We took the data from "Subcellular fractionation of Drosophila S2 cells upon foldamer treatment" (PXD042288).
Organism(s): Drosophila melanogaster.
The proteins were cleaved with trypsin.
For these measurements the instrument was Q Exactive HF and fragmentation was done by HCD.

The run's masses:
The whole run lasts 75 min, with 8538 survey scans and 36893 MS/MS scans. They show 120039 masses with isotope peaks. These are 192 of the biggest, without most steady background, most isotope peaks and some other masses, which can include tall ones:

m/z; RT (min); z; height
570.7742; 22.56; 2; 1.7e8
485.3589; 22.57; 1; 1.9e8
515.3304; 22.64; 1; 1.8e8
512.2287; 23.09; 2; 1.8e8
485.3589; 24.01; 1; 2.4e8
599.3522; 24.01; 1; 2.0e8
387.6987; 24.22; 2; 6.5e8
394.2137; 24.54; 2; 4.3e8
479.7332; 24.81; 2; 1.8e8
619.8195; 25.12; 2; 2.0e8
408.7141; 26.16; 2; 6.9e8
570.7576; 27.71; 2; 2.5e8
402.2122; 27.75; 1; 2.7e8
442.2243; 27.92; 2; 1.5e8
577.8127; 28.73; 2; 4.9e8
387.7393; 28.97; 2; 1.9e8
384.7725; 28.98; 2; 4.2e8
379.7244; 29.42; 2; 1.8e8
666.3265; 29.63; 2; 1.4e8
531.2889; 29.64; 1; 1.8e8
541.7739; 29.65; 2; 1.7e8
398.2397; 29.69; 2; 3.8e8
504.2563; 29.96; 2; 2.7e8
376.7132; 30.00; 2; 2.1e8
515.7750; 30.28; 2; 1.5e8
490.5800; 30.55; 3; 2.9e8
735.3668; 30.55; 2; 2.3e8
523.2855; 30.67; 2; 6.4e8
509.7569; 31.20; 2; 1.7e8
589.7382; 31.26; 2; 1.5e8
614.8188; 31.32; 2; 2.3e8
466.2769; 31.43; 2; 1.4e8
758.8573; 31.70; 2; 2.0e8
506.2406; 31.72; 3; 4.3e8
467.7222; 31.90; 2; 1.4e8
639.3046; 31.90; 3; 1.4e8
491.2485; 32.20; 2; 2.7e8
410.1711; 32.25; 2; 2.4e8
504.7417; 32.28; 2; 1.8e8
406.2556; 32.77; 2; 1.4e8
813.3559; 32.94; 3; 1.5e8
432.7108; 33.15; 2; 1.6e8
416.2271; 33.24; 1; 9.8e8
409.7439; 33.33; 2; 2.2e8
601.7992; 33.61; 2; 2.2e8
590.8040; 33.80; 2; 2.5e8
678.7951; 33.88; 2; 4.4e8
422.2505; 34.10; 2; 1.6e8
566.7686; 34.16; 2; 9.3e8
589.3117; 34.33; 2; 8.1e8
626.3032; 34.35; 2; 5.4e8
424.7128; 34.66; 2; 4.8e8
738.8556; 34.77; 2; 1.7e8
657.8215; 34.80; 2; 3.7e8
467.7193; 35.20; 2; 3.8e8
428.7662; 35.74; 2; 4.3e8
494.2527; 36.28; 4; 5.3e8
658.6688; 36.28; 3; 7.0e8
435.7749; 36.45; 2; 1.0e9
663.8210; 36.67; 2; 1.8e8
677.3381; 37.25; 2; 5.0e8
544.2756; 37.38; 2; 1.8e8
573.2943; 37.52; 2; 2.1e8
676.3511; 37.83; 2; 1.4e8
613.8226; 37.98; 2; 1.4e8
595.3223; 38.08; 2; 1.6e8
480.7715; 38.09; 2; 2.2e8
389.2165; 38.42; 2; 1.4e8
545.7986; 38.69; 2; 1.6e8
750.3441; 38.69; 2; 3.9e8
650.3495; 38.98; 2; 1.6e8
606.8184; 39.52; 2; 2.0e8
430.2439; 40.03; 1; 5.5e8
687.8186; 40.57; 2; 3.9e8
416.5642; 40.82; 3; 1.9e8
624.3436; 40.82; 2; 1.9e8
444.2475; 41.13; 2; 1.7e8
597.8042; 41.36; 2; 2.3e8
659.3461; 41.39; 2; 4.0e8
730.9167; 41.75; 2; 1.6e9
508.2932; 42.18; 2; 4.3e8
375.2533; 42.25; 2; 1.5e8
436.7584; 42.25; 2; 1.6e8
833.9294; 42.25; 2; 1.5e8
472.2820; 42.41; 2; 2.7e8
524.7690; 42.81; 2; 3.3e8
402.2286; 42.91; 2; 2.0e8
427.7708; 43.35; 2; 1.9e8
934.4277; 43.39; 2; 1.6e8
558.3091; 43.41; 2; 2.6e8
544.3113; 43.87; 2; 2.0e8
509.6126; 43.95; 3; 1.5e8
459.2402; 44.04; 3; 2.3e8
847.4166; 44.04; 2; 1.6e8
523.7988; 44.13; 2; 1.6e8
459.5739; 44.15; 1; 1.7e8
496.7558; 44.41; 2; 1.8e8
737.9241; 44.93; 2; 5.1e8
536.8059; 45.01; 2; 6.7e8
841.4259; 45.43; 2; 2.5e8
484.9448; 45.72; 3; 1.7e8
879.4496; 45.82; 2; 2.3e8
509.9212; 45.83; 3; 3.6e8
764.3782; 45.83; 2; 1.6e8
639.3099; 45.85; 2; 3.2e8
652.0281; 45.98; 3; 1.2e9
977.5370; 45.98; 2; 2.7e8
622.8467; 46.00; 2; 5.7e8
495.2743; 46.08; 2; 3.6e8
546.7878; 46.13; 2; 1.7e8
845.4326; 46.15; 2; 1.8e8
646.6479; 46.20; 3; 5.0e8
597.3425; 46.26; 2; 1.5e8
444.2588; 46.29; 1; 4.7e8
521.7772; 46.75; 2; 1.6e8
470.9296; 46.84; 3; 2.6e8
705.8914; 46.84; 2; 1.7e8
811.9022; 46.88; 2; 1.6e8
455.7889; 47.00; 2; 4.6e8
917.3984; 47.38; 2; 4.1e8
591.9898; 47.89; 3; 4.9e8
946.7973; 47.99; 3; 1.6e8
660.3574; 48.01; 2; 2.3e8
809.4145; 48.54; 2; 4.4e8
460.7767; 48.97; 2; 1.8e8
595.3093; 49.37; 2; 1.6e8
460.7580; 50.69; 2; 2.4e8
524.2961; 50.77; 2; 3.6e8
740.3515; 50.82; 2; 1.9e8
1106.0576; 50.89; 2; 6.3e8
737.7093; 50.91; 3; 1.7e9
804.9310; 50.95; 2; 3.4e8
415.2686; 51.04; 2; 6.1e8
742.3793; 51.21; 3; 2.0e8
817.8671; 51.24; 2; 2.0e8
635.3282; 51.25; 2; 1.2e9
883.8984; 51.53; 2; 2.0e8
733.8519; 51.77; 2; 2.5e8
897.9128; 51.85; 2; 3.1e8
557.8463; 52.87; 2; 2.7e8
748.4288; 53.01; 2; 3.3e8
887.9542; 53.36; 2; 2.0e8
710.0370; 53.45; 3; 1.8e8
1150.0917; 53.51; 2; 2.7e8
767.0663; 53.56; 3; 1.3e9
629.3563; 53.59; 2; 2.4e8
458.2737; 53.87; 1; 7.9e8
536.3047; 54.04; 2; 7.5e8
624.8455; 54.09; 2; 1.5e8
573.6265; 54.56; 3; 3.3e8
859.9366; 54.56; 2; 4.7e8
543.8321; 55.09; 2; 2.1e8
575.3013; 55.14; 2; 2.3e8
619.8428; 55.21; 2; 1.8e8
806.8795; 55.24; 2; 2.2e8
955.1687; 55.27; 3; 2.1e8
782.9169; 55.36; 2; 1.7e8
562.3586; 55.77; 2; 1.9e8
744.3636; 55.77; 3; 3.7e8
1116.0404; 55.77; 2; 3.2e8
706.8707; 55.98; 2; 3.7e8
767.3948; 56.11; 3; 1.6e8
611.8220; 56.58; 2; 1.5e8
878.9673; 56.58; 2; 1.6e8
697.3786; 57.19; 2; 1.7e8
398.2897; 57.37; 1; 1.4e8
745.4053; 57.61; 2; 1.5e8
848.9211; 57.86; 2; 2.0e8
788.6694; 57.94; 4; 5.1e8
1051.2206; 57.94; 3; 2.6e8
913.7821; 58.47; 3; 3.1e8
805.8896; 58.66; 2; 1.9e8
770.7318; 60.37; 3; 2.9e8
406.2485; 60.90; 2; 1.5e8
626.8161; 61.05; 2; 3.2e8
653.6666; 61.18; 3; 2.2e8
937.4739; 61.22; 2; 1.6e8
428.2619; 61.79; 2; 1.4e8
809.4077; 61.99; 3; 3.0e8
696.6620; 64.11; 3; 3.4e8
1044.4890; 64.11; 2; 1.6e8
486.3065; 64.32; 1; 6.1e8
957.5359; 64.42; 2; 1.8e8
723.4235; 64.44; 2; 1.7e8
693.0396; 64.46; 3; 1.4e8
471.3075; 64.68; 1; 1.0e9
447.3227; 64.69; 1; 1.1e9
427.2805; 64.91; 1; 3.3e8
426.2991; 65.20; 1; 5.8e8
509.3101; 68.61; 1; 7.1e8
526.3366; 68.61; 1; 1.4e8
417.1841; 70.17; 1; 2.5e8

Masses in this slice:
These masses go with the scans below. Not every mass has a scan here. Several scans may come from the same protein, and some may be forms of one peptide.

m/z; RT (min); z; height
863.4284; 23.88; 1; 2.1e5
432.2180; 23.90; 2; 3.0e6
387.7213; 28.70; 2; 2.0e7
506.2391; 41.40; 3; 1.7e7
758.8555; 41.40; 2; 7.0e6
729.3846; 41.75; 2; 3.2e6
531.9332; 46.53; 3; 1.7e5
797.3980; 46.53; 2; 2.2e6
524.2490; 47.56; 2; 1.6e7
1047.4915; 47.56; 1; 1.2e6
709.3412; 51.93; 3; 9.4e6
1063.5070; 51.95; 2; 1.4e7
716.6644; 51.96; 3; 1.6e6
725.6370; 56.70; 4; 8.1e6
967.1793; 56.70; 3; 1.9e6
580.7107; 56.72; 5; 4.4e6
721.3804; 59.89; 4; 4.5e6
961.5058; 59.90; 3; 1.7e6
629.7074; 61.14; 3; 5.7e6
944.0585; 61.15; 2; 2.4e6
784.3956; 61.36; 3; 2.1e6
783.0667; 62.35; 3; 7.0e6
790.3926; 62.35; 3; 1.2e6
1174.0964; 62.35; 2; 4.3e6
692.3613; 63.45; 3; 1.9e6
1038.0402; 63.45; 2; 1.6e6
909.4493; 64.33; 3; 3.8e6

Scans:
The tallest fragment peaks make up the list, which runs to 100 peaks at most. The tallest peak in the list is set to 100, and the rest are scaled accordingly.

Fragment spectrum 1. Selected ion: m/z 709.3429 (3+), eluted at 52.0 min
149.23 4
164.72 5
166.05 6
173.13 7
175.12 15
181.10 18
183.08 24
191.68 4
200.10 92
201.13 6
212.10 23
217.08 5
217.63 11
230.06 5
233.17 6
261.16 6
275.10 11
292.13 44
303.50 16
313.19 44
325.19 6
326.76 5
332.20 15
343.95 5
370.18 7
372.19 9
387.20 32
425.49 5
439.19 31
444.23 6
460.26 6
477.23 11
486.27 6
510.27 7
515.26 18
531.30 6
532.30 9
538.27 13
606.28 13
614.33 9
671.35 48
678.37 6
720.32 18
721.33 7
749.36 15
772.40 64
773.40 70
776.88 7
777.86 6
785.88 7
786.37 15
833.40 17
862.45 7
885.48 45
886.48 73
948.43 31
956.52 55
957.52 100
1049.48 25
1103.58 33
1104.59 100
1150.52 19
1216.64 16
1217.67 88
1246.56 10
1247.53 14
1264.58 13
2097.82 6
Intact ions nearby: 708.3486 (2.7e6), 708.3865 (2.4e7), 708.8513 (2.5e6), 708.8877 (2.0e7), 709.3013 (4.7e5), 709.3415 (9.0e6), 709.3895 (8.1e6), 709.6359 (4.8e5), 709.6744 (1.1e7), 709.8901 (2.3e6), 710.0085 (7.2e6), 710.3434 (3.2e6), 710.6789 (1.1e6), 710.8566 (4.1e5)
Marked peaks: 477.23 is y_4, 606.28 is y_5, 720.32 is y_6, 833.40 is y_7, 948.43 is y_8, 1049.48 is y_9, 1150.52 is y_10, 1264.58 is y_11, 292.13 is b_2, 538.27 is b_4, 749.36 is b_6, 862.45 is b_7, 1246.56 is y_11-H2O, 1247.53 is y_11-NH3, 785.88 is y_14-H2O^2+, 786.37 is y_14-NH3^2+, 275.10 is b_2-NH3, 510.27 is a_4, 325.19 is int. PNI
Peptide call: YQFVPNINTTDLNENSEK (prob. 0.99)
Apparently also in the isolation window: AQLFALTGVQPDR (2+, m/z 708.39): 175.12 is y_1, 200.10 is b_2, 313.19 is b_3, 387.20 is y_3, 515.26 is y_4, 531.30 is b_5, 614.33 is y_5, 671.35 is y_6, 772.40 is y_7, 885.48 is y_8, 956.52 is y_9, 1103.58 is y_10

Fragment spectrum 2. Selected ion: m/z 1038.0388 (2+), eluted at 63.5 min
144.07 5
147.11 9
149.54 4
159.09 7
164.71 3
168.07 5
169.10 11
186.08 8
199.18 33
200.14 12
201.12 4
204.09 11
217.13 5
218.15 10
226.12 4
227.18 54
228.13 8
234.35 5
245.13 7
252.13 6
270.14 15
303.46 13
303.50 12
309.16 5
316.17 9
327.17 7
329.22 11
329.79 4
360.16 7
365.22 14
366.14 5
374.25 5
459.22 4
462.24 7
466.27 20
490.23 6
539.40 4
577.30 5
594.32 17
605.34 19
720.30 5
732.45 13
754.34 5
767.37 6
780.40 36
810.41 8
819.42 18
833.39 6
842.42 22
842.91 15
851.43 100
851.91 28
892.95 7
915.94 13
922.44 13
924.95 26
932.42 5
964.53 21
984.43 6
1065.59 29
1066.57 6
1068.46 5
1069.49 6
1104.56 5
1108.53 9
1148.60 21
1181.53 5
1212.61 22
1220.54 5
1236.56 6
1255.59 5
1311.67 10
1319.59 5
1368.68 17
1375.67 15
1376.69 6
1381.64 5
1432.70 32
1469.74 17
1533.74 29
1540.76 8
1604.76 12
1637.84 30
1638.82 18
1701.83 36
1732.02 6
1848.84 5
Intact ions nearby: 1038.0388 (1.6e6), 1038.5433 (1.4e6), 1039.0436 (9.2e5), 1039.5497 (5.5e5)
Marked peaks: 147.11 is y_1, 218.15 is y_2, 365.22 is y_3, 466.27 is y_4, 594.32 is y_5, 780.40 is y_6, 964.53 is y_8, 1065.59 is y_9, 1212.61 is y_10, 1375.67 is y_11, 1432.70 is y_12, 1533.74 is y_13, 767.37 is y_13^2+, 1604.76 is y_14, 1701.83 is y_15, 924.95 is y_16^2+, 227.18 is b_2, 374.25 is b_3, 200.14 is y_2-H2O, 201.12 is y_2-NH3, 577.30 is y_5-NH3, 1311.67 is y_11-CH4SO, 1469.74 is y_13-CH4SO, 842.42 is y_15-H2O^2+, 842.91 is y_15-NH3^2+, 892.95 is y_16-CH4SO^2+, 915.94 is y_16-H2O^2+, 199.18 is a_2, 169.10 is int. PA, 217.13 is int. FP-CO, 245.13 is int. FP, 252.13 is int. PAT-H2O, 270.14 is int. PAT, 316.17 is int. FPA, 327.17 is int. PATG, 490.23 is int. PATGY, 159.09 is immonium W
Peptide call: ILFPATGYM[+15.9949]TLAWQTFAK (prob. 0.99)

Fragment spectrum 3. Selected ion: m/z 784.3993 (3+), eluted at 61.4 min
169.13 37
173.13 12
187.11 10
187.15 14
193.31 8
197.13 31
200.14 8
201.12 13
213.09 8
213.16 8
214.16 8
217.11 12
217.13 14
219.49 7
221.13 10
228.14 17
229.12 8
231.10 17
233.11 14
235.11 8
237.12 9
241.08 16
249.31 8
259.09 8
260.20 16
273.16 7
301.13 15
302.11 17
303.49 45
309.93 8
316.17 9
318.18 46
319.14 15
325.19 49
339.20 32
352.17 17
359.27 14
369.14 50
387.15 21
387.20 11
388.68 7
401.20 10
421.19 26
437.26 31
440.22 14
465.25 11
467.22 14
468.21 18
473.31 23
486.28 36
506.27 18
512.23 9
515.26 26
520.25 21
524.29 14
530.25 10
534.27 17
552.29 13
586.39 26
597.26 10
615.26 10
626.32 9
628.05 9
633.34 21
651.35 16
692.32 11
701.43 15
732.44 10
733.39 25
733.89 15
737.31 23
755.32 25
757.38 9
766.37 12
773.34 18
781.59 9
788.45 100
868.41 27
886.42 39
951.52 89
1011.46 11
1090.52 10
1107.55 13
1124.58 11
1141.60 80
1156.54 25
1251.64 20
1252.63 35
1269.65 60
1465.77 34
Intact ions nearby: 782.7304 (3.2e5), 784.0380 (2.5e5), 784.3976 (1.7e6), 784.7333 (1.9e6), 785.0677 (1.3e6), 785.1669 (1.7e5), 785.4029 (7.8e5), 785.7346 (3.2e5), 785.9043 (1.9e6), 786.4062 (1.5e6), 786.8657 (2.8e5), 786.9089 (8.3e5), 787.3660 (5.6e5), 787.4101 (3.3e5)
Marked peaks: 260.20 is y_2, 359.27 is y_3, 473.31 is y_4, 586.39 is y_5, 701.43 is y_6, 788.45 is y_7, 951.52 is y_8, 1141.60 is y_9, 1269.65 is y_10, 1465.77 is y_12, 733.39 is y_12^2+, 259.09 is b_2, 387.15 is b_3, 615.26 is b_5, 773.34 is b_7, 886.42 is b_8, 1124.58 is y_9-NH3, 1251.64 is y_10-H2O, 1252.63 is y_10-NH3, 626.32 is y_10-H2O^2+, 241.08 is b_2-H2O, 369.14 is b_3-H2O, 468.21 is b_4-H2O, 597.26 is b_5-H2O, 755.32 is b_7-H2O, 868.41 is b_8-H2O, 231.10 is a_2, 169.13 is int. PV-CO, 197.13 is int. PV, 200.14 is int. QV-CO, 213.16 is int. VI, 228.14 is int. QV, 319.14 is int. QW[+3.9949], 325.19 is int. PVQ, 401.20 is int. ETGL, 515.26 is int. PVQW[+3.9949]
Peptide call: EEQVETGLPVQW[+3.9949]YSDINVIK (prob. 0.90)

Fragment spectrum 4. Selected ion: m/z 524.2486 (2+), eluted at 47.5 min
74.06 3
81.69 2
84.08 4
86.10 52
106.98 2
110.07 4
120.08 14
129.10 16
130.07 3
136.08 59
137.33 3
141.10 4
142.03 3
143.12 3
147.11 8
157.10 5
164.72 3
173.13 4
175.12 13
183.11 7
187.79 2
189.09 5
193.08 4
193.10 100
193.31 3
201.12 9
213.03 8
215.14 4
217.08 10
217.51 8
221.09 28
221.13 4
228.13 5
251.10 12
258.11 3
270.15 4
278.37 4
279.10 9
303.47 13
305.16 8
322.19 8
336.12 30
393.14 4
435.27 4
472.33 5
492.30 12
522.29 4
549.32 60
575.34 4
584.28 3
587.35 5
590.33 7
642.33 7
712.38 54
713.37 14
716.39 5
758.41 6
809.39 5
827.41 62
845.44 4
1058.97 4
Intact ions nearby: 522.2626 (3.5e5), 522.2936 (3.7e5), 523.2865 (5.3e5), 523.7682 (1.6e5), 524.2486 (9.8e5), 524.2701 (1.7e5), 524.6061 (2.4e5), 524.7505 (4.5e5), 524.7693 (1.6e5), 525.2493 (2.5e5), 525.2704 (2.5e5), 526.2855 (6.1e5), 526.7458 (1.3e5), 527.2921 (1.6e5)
Marked peaks: 175.12 is y_1, 322.19 is y_2, 435.27 is y_3, 492.30 is y_4, 549.32 is y_5, 712.38 is y_6, 827.41 is y_7, 221.09 is b_2, 336.12 is b_3, 305.16 is y_2-NH3, 809.39 is y_7-H2O, 193.10 is a_2, 228.13 is int. GGI, 251.10 is int. YD-CO, 279.10 is int. YD, 393.14 is int. DYGG, 86.10 is immonium L/I, 120.08 is immonium F, 136.08 is immonium Y
Peptide call: GYDYGGIFR (prob. 0.99)

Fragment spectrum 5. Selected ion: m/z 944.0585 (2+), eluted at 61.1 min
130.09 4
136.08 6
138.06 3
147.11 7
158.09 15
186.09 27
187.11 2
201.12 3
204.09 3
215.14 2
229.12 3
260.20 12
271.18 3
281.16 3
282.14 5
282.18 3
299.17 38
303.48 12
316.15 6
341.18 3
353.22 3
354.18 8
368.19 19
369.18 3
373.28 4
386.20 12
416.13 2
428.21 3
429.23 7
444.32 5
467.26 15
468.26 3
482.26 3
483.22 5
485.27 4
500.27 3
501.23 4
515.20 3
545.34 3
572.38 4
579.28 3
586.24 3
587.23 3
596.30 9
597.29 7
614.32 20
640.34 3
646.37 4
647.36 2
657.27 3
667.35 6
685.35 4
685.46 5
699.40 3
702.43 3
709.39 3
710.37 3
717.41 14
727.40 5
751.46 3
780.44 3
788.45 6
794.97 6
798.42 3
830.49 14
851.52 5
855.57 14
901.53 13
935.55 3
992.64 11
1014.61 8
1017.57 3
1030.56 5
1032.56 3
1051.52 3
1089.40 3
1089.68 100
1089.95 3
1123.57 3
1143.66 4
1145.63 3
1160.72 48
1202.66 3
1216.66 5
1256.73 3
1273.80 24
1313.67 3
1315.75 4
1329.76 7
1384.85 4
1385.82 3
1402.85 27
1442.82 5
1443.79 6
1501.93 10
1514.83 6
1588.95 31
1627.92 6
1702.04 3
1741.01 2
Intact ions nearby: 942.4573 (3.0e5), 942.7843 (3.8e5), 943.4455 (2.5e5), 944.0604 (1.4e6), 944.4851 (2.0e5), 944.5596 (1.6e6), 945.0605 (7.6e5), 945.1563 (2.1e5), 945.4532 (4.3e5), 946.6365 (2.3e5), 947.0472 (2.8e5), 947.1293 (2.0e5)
Marked peaks: 147.11 is y_1, 260.20 is y_2, 373.28 is y_3, 444.32 is y_4, 572.38 is y_5, 685.46 is y_6, 855.57 is y_8, 992.64 is y_9, 1089.68 is y_10, 545.34 is y_10^2+, 1160.72 is y_11, 1273.80 is y_12, 1402.85 is y_13, 1501.93 is y_14, 751.46 is y_14^2+, 1588.95 is y_15, 794.97 is y_15^2+, 1702.04 is y_16, 851.52 is y_16^2+, 186.09 is b_2, 299.17 is b_3, 386.20 is b_4, 485.27 is b_5, 614.32 is b_6, 727.40 is b_7, 1032.56 is b_10, 1202.66 is b_12, 1315.75 is b_13, 1443.79 is b_14, 1514.83 is b_15, 1627.92 is b_16, 1741.01 is b_17, 130.09 is y_1-NH3, 1385.82 is y_13-NH3, 281.16 is b_3-H2O, 282.14 is b_3-NH3, 368.19 is b_4-H2O, 369.18 is b_4-NH3, 467.26 is b_5-H2O, 596.30 is b_6-H2O, 597.29 is b_6-NH3, 709.39 is b_7-H2O, 710.37 is b_7-NH3, 780.44 is b_8-H2O, 158.09 is a_2, 271.18 is a_3, 935.55 is precursor-NH3^2+, 187.11 is int. SV, 201.12 is int. IS, 229.12 is int. VE, 316.15 is int. SVE, 429.23 is int. ISVE, 646.37 is int. PHGLLQ
Peptide call: NAISVEIAPHGLLQAILK (prob. 0.99)

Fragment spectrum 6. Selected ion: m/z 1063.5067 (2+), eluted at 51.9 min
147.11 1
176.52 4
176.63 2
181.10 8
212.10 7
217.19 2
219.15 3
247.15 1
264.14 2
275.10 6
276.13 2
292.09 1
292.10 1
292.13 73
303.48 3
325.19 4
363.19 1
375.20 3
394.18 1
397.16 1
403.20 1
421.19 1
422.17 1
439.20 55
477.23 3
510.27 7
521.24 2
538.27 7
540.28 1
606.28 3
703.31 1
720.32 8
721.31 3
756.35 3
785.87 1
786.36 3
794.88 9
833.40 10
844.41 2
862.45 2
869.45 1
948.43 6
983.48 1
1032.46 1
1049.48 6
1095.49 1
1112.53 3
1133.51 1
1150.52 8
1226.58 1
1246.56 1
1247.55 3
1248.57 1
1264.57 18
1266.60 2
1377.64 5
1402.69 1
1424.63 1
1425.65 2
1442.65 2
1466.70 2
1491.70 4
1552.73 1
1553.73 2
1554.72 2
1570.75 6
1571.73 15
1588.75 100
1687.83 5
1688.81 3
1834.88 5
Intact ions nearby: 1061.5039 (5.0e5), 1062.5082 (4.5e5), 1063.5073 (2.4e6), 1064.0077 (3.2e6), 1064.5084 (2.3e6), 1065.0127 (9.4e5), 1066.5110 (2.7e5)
Same neutral mass as scan 1, in a different charge state and at about the same time. Recurring here: that scan's y_4, y_5, y_6, y_7, y_8, y_9, y_10 and y_11.
Marked peaks: 147.11 is y_1, 363.19 is y_3, 477.23 is y_4, 606.28 is y_5, 720.32 is y_6, 833.40 is y_7, 948.43 is y_8, 1049.48 is y_9, 1150.52 is y_10, 1264.57 is y_11, 1377.64 is y_12, 1491.70 is y_13, 1588.75 is y_14, 794.88 is y_14^2+, 1687.83 is y_15, 844.41 is y_15^2+, 1834.88 is y_16, 292.13 is b_2, 439.20 is b_3, 538.27 is b_4, 862.45 is b_7, 1032.46 is y_9-NH3, 1133.51 is y_10-NH3, 1246.56 is y_11-H2O, 1247.55 is y_11-NH3, 1570.75 is y_14-H2O, 1571.73 is y_14-NH3, 785.87 is y_14-H2O^2+, 786.36 is y_14-NH3^2+, 275.10 is b_2-NH3, 421.19 is b_3-H2O, 422.17 is b_3-NH3, 521.24 is b_4-NH3, 264.14 is a_2, 510.27 is a_4, 212.10 is int. PN, 219.15 is int. FV-CO, 247.15 is int. FV, 276.13 is int. QF, 325.19 is int. PNI, 375.20 is int. QFV
Peptide call: YQFVPNINTTDLNENSEK (prob. 0.99)

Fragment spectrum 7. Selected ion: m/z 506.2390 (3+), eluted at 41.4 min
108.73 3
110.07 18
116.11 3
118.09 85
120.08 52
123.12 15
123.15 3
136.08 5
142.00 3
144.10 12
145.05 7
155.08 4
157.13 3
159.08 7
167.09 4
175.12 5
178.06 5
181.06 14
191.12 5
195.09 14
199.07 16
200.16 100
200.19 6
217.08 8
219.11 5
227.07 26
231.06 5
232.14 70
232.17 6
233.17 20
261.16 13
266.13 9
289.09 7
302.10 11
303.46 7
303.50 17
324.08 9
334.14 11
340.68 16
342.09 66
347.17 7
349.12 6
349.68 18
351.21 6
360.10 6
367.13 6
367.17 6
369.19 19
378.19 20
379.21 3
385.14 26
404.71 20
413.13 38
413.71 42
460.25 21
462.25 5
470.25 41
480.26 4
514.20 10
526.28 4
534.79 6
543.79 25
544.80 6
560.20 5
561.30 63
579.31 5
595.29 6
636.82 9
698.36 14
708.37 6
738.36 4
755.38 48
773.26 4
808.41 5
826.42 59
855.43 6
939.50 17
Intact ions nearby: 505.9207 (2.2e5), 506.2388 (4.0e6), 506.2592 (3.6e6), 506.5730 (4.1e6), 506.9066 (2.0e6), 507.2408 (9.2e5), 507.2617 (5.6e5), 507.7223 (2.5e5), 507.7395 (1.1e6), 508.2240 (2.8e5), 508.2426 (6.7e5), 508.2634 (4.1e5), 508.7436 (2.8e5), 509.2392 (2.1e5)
Marked peaks: 175.12 is y_1, 232.14 is y_2, 347.17 is y_3, 460.25 is y_4, 561.30 is y_5, 698.36 is y_6, 349.68 is y_6^2+, 755.38 is y_7, 378.19 is y_7^2+, 826.42 is y_8, 413.71 is y_8^2+, 939.50 is y_9, 470.25 is y_9^2+, 543.79 is y_10^2+, 579.31 is y_11^2+, 636.82 is y_12^2+, 360.10 is b_3, 340.68 is y_6-H2O^2+, 738.36 is y_7-NH3, 369.19 is y_7-H2O^2+, 808.41 is y_8-H2O, 404.71 is y_8-H2O^2+, 534.79 is y_10-H2O^2+, 227.07 is b_2-H2O, 342.09 is b_3-H2O, 413.13 is b_4-H2O, 560.20 is b_5-H2O, 217.08 is a_2, 167.09 is int. GH-CO, 191.12 is int. AF-CO, 195.09 is int. GH, 219.11 is int. AF, 231.06 is int. DD, 233.17 is int. FL-CO, 261.16 is int. FL, 266.13 is int. AGH, 302.10 is int. DDA, 334.14 is int. DAF, 367.17 is int. AGHT, 379.21 is int. LAGH, 110.07 is immonium H, 120.08 is immonium F
Peptide call: EDDAFLAGHTIDGR (prob. 0.99)

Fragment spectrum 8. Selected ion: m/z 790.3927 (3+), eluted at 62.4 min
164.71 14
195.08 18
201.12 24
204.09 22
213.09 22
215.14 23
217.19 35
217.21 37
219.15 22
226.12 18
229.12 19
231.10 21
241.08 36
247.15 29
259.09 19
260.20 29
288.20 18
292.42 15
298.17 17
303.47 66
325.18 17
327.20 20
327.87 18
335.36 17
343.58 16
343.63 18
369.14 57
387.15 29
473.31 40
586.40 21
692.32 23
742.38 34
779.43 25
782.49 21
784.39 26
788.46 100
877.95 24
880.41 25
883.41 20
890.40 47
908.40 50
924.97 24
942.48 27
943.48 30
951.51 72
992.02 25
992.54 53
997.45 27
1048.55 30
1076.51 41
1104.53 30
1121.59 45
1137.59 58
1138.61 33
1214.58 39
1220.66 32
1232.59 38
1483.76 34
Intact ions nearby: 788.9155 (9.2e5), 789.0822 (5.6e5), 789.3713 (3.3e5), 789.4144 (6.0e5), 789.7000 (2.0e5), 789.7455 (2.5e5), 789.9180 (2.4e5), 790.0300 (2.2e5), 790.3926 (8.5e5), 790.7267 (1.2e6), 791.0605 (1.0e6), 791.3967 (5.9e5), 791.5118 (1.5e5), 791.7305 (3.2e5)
Marked peaks: no ion series assigned
Peptide call: unidentified

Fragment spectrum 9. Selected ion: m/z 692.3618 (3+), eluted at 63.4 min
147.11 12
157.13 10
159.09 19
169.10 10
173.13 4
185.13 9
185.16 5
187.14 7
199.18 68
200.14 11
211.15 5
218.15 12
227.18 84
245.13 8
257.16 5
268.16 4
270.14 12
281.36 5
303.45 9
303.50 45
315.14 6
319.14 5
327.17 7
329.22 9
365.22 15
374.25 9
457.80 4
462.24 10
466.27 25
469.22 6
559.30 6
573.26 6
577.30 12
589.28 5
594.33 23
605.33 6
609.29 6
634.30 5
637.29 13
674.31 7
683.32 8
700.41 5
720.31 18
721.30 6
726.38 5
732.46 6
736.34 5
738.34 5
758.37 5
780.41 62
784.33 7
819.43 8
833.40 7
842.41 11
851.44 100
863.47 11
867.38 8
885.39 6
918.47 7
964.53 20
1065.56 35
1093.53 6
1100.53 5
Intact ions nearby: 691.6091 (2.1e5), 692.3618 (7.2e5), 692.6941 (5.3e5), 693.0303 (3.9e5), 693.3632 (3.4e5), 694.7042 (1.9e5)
Same neutral mass as scan 2, at another charge and at about the same time. Recurring here: that scan's b_3, y_1, y_2, y_3, y_4, y_5, y_6 and y_8.
Marked peaks: 147.11 is y_1, 218.15 is y_2, 365.22 is y_3, 466.27 is y_4, 594.33 is y_5, 780.41 is y_6, 851.44 is y_7, 964.53 is y_8, 227.18 is b_2, 374.25 is b_3, 700.41 is b_7, 863.47 is b_8, 200.14 is y_2-H2O, 577.30 is y_5-NH3, 758.37 is y_13-H2O^2+, 842.41 is y_15-H2O^2+, 1093.53 is b_10-H2O, 199.18 is a_2, 157.13 is int. LA-CO, 169.10 is int. PA, 185.13 is int. LA, 245.13 is int. FP, 270.14 is int. PAT, 315.14 is int. WQ, 327.17 is int. PATG, 159.09 is immonium W
Peptide call: ILFPATGYM[+15.9949]TLAWQTFAK (prob. 0.99)

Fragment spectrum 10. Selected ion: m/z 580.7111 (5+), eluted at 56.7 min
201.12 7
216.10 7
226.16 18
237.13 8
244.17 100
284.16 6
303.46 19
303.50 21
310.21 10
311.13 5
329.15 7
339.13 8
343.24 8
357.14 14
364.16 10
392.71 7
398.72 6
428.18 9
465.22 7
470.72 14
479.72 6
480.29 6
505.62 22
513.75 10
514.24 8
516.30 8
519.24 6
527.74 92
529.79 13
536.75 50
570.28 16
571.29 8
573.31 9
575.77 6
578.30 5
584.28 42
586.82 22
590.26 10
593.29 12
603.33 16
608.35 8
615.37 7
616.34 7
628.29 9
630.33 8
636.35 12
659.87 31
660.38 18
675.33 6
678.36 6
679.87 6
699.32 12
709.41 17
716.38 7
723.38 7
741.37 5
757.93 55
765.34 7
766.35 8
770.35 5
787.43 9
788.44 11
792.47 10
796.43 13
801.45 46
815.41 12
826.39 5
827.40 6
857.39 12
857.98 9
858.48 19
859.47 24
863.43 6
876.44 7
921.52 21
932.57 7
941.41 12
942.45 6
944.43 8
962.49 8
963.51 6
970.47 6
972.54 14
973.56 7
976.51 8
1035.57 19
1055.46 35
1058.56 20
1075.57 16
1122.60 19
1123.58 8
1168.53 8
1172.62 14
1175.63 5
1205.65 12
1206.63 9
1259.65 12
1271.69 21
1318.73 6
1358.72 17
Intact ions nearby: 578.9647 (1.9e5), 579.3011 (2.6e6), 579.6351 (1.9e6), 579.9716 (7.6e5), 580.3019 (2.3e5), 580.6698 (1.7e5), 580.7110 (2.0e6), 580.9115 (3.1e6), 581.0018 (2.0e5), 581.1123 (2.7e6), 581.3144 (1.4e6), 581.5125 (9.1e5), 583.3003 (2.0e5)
Marked peaks: 244.17 is y_2, 343.24 is y_3, 480.29 is y_4, 608.35 is y_5, 792.47 is y_7, 921.52 is y_8, 1058.56 is y_9, 529.79 is y_9^2+, 1205.65 is y_10, 603.33 is y_10^2+, 1318.73 is y_11, 659.87 is y_11^2+, 709.41 is y_12^2+, 757.93 is y_13^2+, 505.62 is y_13^3+, 801.45 is y_14^2+, 857.98 is y_15^2+, 216.10 is b_2, 479.72 is b_9^2+, 536.75 is b_10^2+, 593.29 is b_11^2+, 226.16 is y_2-H2O, 357.14 is b_4-NH3, 428.18 is b_5-NH3, 590.26 is b_6-H2O, 364.16 is b_7-H2O^2+, 826.39 is b_8-H2O, 941.41 is b_9-NH3, 470.72 is b_9-H2O^2+, 1055.46 is b_10-NH3, 527.74 is b_10-H2O^2+, 1168.53 is b_11-NH3, 584.28 is b_11-H2O^2+, 201.12 is int. LS, 237.13 is int. HV, 284.16 is int. SPV, 310.21 is int. PVL, 465.22 is int. HVNN, 514.24 is int. YHVN
Peptide call: QSSAAYHVNNLLSPVLFHEALQHVPK (prob. 0.99)

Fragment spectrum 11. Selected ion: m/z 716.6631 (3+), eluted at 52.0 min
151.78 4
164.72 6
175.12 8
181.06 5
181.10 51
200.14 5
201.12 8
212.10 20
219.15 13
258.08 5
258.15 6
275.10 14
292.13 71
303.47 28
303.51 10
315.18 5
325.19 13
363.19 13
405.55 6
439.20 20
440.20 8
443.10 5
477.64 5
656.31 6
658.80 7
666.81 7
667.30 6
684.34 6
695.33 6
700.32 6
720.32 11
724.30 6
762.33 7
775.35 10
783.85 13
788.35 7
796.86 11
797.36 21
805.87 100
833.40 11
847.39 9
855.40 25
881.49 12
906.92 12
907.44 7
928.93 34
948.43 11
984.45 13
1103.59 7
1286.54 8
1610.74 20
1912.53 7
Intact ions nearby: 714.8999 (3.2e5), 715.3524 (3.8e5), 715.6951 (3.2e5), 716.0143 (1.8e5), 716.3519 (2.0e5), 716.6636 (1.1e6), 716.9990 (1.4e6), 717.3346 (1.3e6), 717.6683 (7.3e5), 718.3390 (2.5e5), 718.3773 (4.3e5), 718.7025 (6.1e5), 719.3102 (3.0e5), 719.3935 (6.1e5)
Marked peaks: 363.19 is y_3, 720.32 is y_6, 833.40 is y_7, 1286.54 is y_11, 700.32 is y_12^2+, 1610.74 is y_14, 805.87 is y_14^2+, 855.40 is y_15^2+, 928.93 is y_16^2+, 292.13 is b_2, 439.20 is b_3, 258.15 is y_2-H2O, 796.86 is y_14-H2O^2+, 797.36 is y_14-NH3^2+, 984.45 is y_17-NH3^2+, 275.10 is b_2-NH3, 212.10 is int. PN, 325.19 is int. PNI
Peptide call: YQFVPNINTTDLNENSEK and a sodium ion in place of a proton (+21.982 Da), position not fixed by the fragments (prob. 0.40)

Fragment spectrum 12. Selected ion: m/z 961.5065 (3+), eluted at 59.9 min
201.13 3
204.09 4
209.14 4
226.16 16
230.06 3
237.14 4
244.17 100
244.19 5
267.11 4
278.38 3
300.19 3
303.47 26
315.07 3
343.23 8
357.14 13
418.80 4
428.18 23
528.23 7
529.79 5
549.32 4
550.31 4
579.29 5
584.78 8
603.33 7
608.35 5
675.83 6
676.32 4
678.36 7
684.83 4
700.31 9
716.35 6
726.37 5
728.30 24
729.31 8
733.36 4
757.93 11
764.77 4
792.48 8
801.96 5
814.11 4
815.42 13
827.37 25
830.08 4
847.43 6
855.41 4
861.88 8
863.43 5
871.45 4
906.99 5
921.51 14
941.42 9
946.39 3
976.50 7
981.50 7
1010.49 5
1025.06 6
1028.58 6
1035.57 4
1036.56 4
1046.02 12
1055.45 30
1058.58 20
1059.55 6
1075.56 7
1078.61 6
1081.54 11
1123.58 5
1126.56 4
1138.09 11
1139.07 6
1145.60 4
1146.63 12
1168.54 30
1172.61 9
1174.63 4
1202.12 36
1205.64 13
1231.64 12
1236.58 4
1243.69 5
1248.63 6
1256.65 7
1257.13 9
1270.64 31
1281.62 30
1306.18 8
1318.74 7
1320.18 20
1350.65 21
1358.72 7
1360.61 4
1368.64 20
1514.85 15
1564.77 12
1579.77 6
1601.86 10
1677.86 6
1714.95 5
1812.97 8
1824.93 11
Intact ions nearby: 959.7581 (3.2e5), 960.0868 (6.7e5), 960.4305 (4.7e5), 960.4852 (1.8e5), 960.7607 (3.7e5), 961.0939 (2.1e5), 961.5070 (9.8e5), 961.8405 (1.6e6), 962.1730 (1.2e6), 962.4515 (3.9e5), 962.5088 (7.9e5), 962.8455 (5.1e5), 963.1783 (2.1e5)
Against scan 10, the neutral mass is about 17.02 Da lighter. Shared peaks include that scan's y_7, y_8, y_9, y_9^2+, y_10, y_10^2+, y_11 and y_13^2+. Shifted by that mass, divided by the ion's charge: scan 10's b_10^2+ to 528.23, b_11^2+ to 584.78.
Marked peaks: 244.17 is y_2, 343.23 is y_3, 608.35 is y_5, 792.48 is y_7, 921.51 is y_8, 1058.58 is y_9, 529.79 is y_9^2+, 1205.64 is y_10, 603.33 is y_10^2+, 1318.74 is y_11, 1514.85 is y_13, 757.93 is y_13^2+, 1601.86 is y_14, 1714.95 is y_15, 1028.58 is y_18^2+, 1146.63 is y_20^2+, 357.14 is b_4, 428.18 is b_5, 728.30 is b_7, 827.37 is b_8, 941.42 is b_9, 1055.45 is b_10, 528.23 is b_10^2+, 1168.54 is b_11, 584.78 is b_11^2+, 1281.62 is b_12, 1368.64 is b_13, 684.83 is b_13^2+, 733.36 is b_14^2+, 1564.77 is b_15, 1677.86 is b_16, 1824.93 is b_17, 981.50 is b_18^2+, 1046.02 is b_19^2+, 1081.54 is b_20^2+, 1138.09 is b_21^2+, 1202.12 is b_22^2+, 1270.64 is b_23^2+, 1320.18 is b_24^2+, 226.16 is y_2-H2O, 1350.65 is b_13-H2O, 675.83 is b_13-H2O^2+, 676.32 is b_13-NH3^2+, 700.31 is a_7, 201.13 is int. LS, 209.14 is int. HV-CO, 237.14 is int. HV, 267.11 is int. HE
Peptide call: [-17.0265]-QSSAAYHVNNLLSPVLFHEALQHVPK (prob. 0.99)

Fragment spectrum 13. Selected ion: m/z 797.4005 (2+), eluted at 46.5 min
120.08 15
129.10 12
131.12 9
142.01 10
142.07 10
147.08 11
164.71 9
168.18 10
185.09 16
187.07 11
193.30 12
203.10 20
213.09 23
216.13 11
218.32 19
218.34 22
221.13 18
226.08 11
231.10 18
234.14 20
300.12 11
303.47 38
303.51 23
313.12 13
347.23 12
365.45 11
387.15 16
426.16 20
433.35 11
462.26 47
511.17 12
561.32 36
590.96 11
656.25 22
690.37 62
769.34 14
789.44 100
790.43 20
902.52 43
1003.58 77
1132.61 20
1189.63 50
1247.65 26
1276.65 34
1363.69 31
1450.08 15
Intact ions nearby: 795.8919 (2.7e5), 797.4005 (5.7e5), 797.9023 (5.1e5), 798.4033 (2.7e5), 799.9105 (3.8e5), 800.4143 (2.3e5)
Marked peaks: 234.14 is y_2, 347.23 is y_3, 462.26 is y_4, 561.32 is y_5, 690.37 is y_6, 789.44 is y_7, 902.52 is y_8, 1003.58 is y_9, 1132.61 is y_10, 1189.63 is y_11, 1276.65 is y_12, 1363.69 is y_13, 231.10 is b_2, 129.10 is y_1-H2O, 216.13 is y_2-H2O, 213.09 is b_2-H2O, 300.12 is b_3-H2O, 387.15 is b_4-H2O, 203.10 is a_2, 187.07 is int. GE
Peptide call: ETSSGETIVEVDLSK (prob. 0.99)

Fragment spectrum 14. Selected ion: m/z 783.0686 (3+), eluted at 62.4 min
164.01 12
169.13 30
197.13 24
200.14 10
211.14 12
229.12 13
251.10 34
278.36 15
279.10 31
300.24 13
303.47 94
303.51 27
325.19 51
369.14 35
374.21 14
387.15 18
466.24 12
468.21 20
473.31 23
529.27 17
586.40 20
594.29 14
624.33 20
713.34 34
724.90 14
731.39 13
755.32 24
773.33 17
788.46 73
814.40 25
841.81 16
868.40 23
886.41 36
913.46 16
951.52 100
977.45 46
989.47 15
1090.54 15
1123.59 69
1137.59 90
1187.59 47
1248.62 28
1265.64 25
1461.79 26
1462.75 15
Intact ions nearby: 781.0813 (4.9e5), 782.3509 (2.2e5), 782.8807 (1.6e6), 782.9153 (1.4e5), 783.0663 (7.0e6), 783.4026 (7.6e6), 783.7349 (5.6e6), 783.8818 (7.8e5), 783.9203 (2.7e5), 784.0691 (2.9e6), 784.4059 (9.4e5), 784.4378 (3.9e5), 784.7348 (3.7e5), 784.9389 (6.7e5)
Against scan 3, the neutral mass is about 3.99 Da lighter. Recurring here: scan 3's b_3, b_7, b_8, y_4, y_5, y_7 and y_8. Shifted by that mass, divided by the ion's charge: scan 3's y_9 to 1137.59, y_12 to 1461.79, y_12^2+ to 731.39.
Marked peaks: 473.31 is y_4, 586.40 is y_5, 788.46 is y_7, 951.52 is y_8, 1137.59 is y_9, 1461.79 is y_12, 731.39 is y_12^2+, 387.15 is b_3, 773.33 is b_7, 886.41 is b_8, 624.33 is y_10-H2O^2+, 369.14 is b_3-H2O, 468.21 is b_4-H2O, 755.32 is b_7-H2O, 868.40 is b_8-H2O, 169.13 is int. PV-CO, 197.13 is int. PV, 211.14 is int. LP, 229.12 is int. VE, 251.10 is int. YS, 325.19 is int. PVQ
Peptide call: EEQVETGLPVQWYSDINVIK (prob. 0.90)

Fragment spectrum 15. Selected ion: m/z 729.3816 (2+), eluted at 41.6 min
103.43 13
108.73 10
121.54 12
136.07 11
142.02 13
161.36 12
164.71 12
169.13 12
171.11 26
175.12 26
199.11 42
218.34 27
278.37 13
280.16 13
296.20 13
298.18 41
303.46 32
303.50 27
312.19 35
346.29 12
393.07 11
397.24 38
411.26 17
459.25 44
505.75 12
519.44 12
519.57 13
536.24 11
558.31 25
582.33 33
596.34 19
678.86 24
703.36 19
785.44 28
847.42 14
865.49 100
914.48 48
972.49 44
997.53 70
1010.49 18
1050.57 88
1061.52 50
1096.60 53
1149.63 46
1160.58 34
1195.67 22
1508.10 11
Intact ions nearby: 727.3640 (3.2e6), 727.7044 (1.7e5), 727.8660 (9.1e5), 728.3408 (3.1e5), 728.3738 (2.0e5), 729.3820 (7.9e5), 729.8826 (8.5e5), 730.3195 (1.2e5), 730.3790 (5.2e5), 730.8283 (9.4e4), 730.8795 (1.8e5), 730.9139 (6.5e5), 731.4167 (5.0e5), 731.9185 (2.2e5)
Marked peaks: 175.12 is y_1, 459.25 is y_3, 558.31 is y_4, 785.44 is y_6, 914.48 is y_7, 1061.52 is y_8, 1160.58 is y_9, 678.86 is y_11^2+, 199.11 is b_2, 298.18 is b_3, 397.24 is b_4, 997.53 is y_8-CH4SO, 280.16 is b_3-H2O, 171.11 is a_2, 296.20 is int. PVV
Peptide call: TPVVM[+15.9949]ENLVFHR (prob. 0.99)

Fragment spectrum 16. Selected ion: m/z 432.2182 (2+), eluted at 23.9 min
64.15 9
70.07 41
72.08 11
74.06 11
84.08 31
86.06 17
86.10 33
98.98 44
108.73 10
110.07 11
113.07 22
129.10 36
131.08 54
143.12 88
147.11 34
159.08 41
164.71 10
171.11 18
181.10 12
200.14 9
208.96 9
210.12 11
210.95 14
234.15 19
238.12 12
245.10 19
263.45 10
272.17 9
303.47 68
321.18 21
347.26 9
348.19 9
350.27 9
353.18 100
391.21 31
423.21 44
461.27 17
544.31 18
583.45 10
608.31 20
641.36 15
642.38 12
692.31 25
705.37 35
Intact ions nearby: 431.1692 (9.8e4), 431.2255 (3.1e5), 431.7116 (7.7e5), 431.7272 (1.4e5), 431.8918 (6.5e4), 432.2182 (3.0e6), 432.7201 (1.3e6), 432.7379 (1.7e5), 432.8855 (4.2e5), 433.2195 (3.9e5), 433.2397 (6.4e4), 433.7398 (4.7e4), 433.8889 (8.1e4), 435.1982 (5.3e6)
Marked peaks: 147.11 is y_1, 234.15 is y_2, 348.19 is y_3, 461.27 is y_4, 608.31 is y_5, 705.37 is y_6, 353.18 is y_6^2+, 159.08 is b_2, 129.10 is y_1-H2O, 544.31 is y_5-CH4SO, 641.36 is y_6-CH4SO, 321.18 is y_6-CH4SO^2+, 238.12 is b_3-H2O, 131.08 is a_2, 423.21 is precursor-H2O^2+, 245.10 is int. PM[+15.9949], 70.07 is immonium P, 74.06 is immonium T, 84.08 is immonium K-NH3, 86.10 is immonium L/I
Peptide call: GTPM[+15.9949]LNSK (prob. 0.99)

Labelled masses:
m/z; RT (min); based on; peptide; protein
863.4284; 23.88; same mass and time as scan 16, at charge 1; GTPM[+15.9949]LNSK; FASN1
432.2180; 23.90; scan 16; GTPM[+15.9949]LNSK; FASN1
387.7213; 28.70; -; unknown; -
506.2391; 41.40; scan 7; EDDAFLAGHTIDGR; FASN1
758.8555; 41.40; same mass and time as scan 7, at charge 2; EDDAFLAGHTIDGR; FASN1
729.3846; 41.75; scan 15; TPVVM[+15.9949]ENLVFHR; FASN1
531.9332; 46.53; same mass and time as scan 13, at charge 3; ETSSGETIVEVDLSK; FASN1
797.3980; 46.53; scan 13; ETSSGETIVEVDLSK; FASN1
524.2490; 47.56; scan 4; GYDYGGIFR; FASN1
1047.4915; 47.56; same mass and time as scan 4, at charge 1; GYDYGGIFR; FASN1
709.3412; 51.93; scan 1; YQFVPNINTTDLNENSEK; FASN1
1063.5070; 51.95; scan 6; YQFVPNINTTDLNENSEK; FASN1
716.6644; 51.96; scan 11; YQFVPNINTTDLNENSEK, carrying a sodium ion in place of a proton (+21.982 Da) at an undetermined site (only a guess); FASN1, if the peptide is right
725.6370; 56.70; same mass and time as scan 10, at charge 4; QSSAAYHVNNLLSPVLFHEALQHVPK; FASN1
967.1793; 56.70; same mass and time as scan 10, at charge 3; QSSAAYHVNNLLSPVLFHEALQHVPK; FASN1
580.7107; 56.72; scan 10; QSSAAYHVNNLLSPVLFHEALQHVPK; FASN1
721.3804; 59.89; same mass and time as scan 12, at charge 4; [-17.0265]-QSSAAYHVNNLLSPVLFHEALQHVPK; FASN1
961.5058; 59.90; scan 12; [-17.0265]-QSSAAYHVNNLLSPVLFHEALQHVPK; FASN1
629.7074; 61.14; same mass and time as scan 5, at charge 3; NAISVEIAPHGLLQAILK; FASN1
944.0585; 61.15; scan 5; NAISVEIAPHGLLQAILK; FASN1
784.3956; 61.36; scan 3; EEQVETGLPVQW[+3.9949]YSDINVIK; FASN1
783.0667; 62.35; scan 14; EEQVETGLPVQWYSDINVIK; FASN1
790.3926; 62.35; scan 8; unknown; -
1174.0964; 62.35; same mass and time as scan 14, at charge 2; EEQVETGLPVQWYSDINVIK; FASN1
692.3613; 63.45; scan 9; ILFPATGYM[+15.9949]TLAWQTFAK; FASN1
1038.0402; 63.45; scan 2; ILFPATGYM[+15.9949]TLAWQTFAK; FASN1
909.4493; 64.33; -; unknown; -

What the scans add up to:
- Scans 1, 2, 3, 4, 5, 6, 7, 9, 10, 12, 13, 14, 15 and 16: 10 peptides of Fatty acid synthase (FASN1, B7Z001). These scans cover residues 869-912, 966-973, 990-1036, 1045-1056, 1131-1139, 1205-1224 and 1253-1270 of its 2540 residues. Scan 11 may belong here too.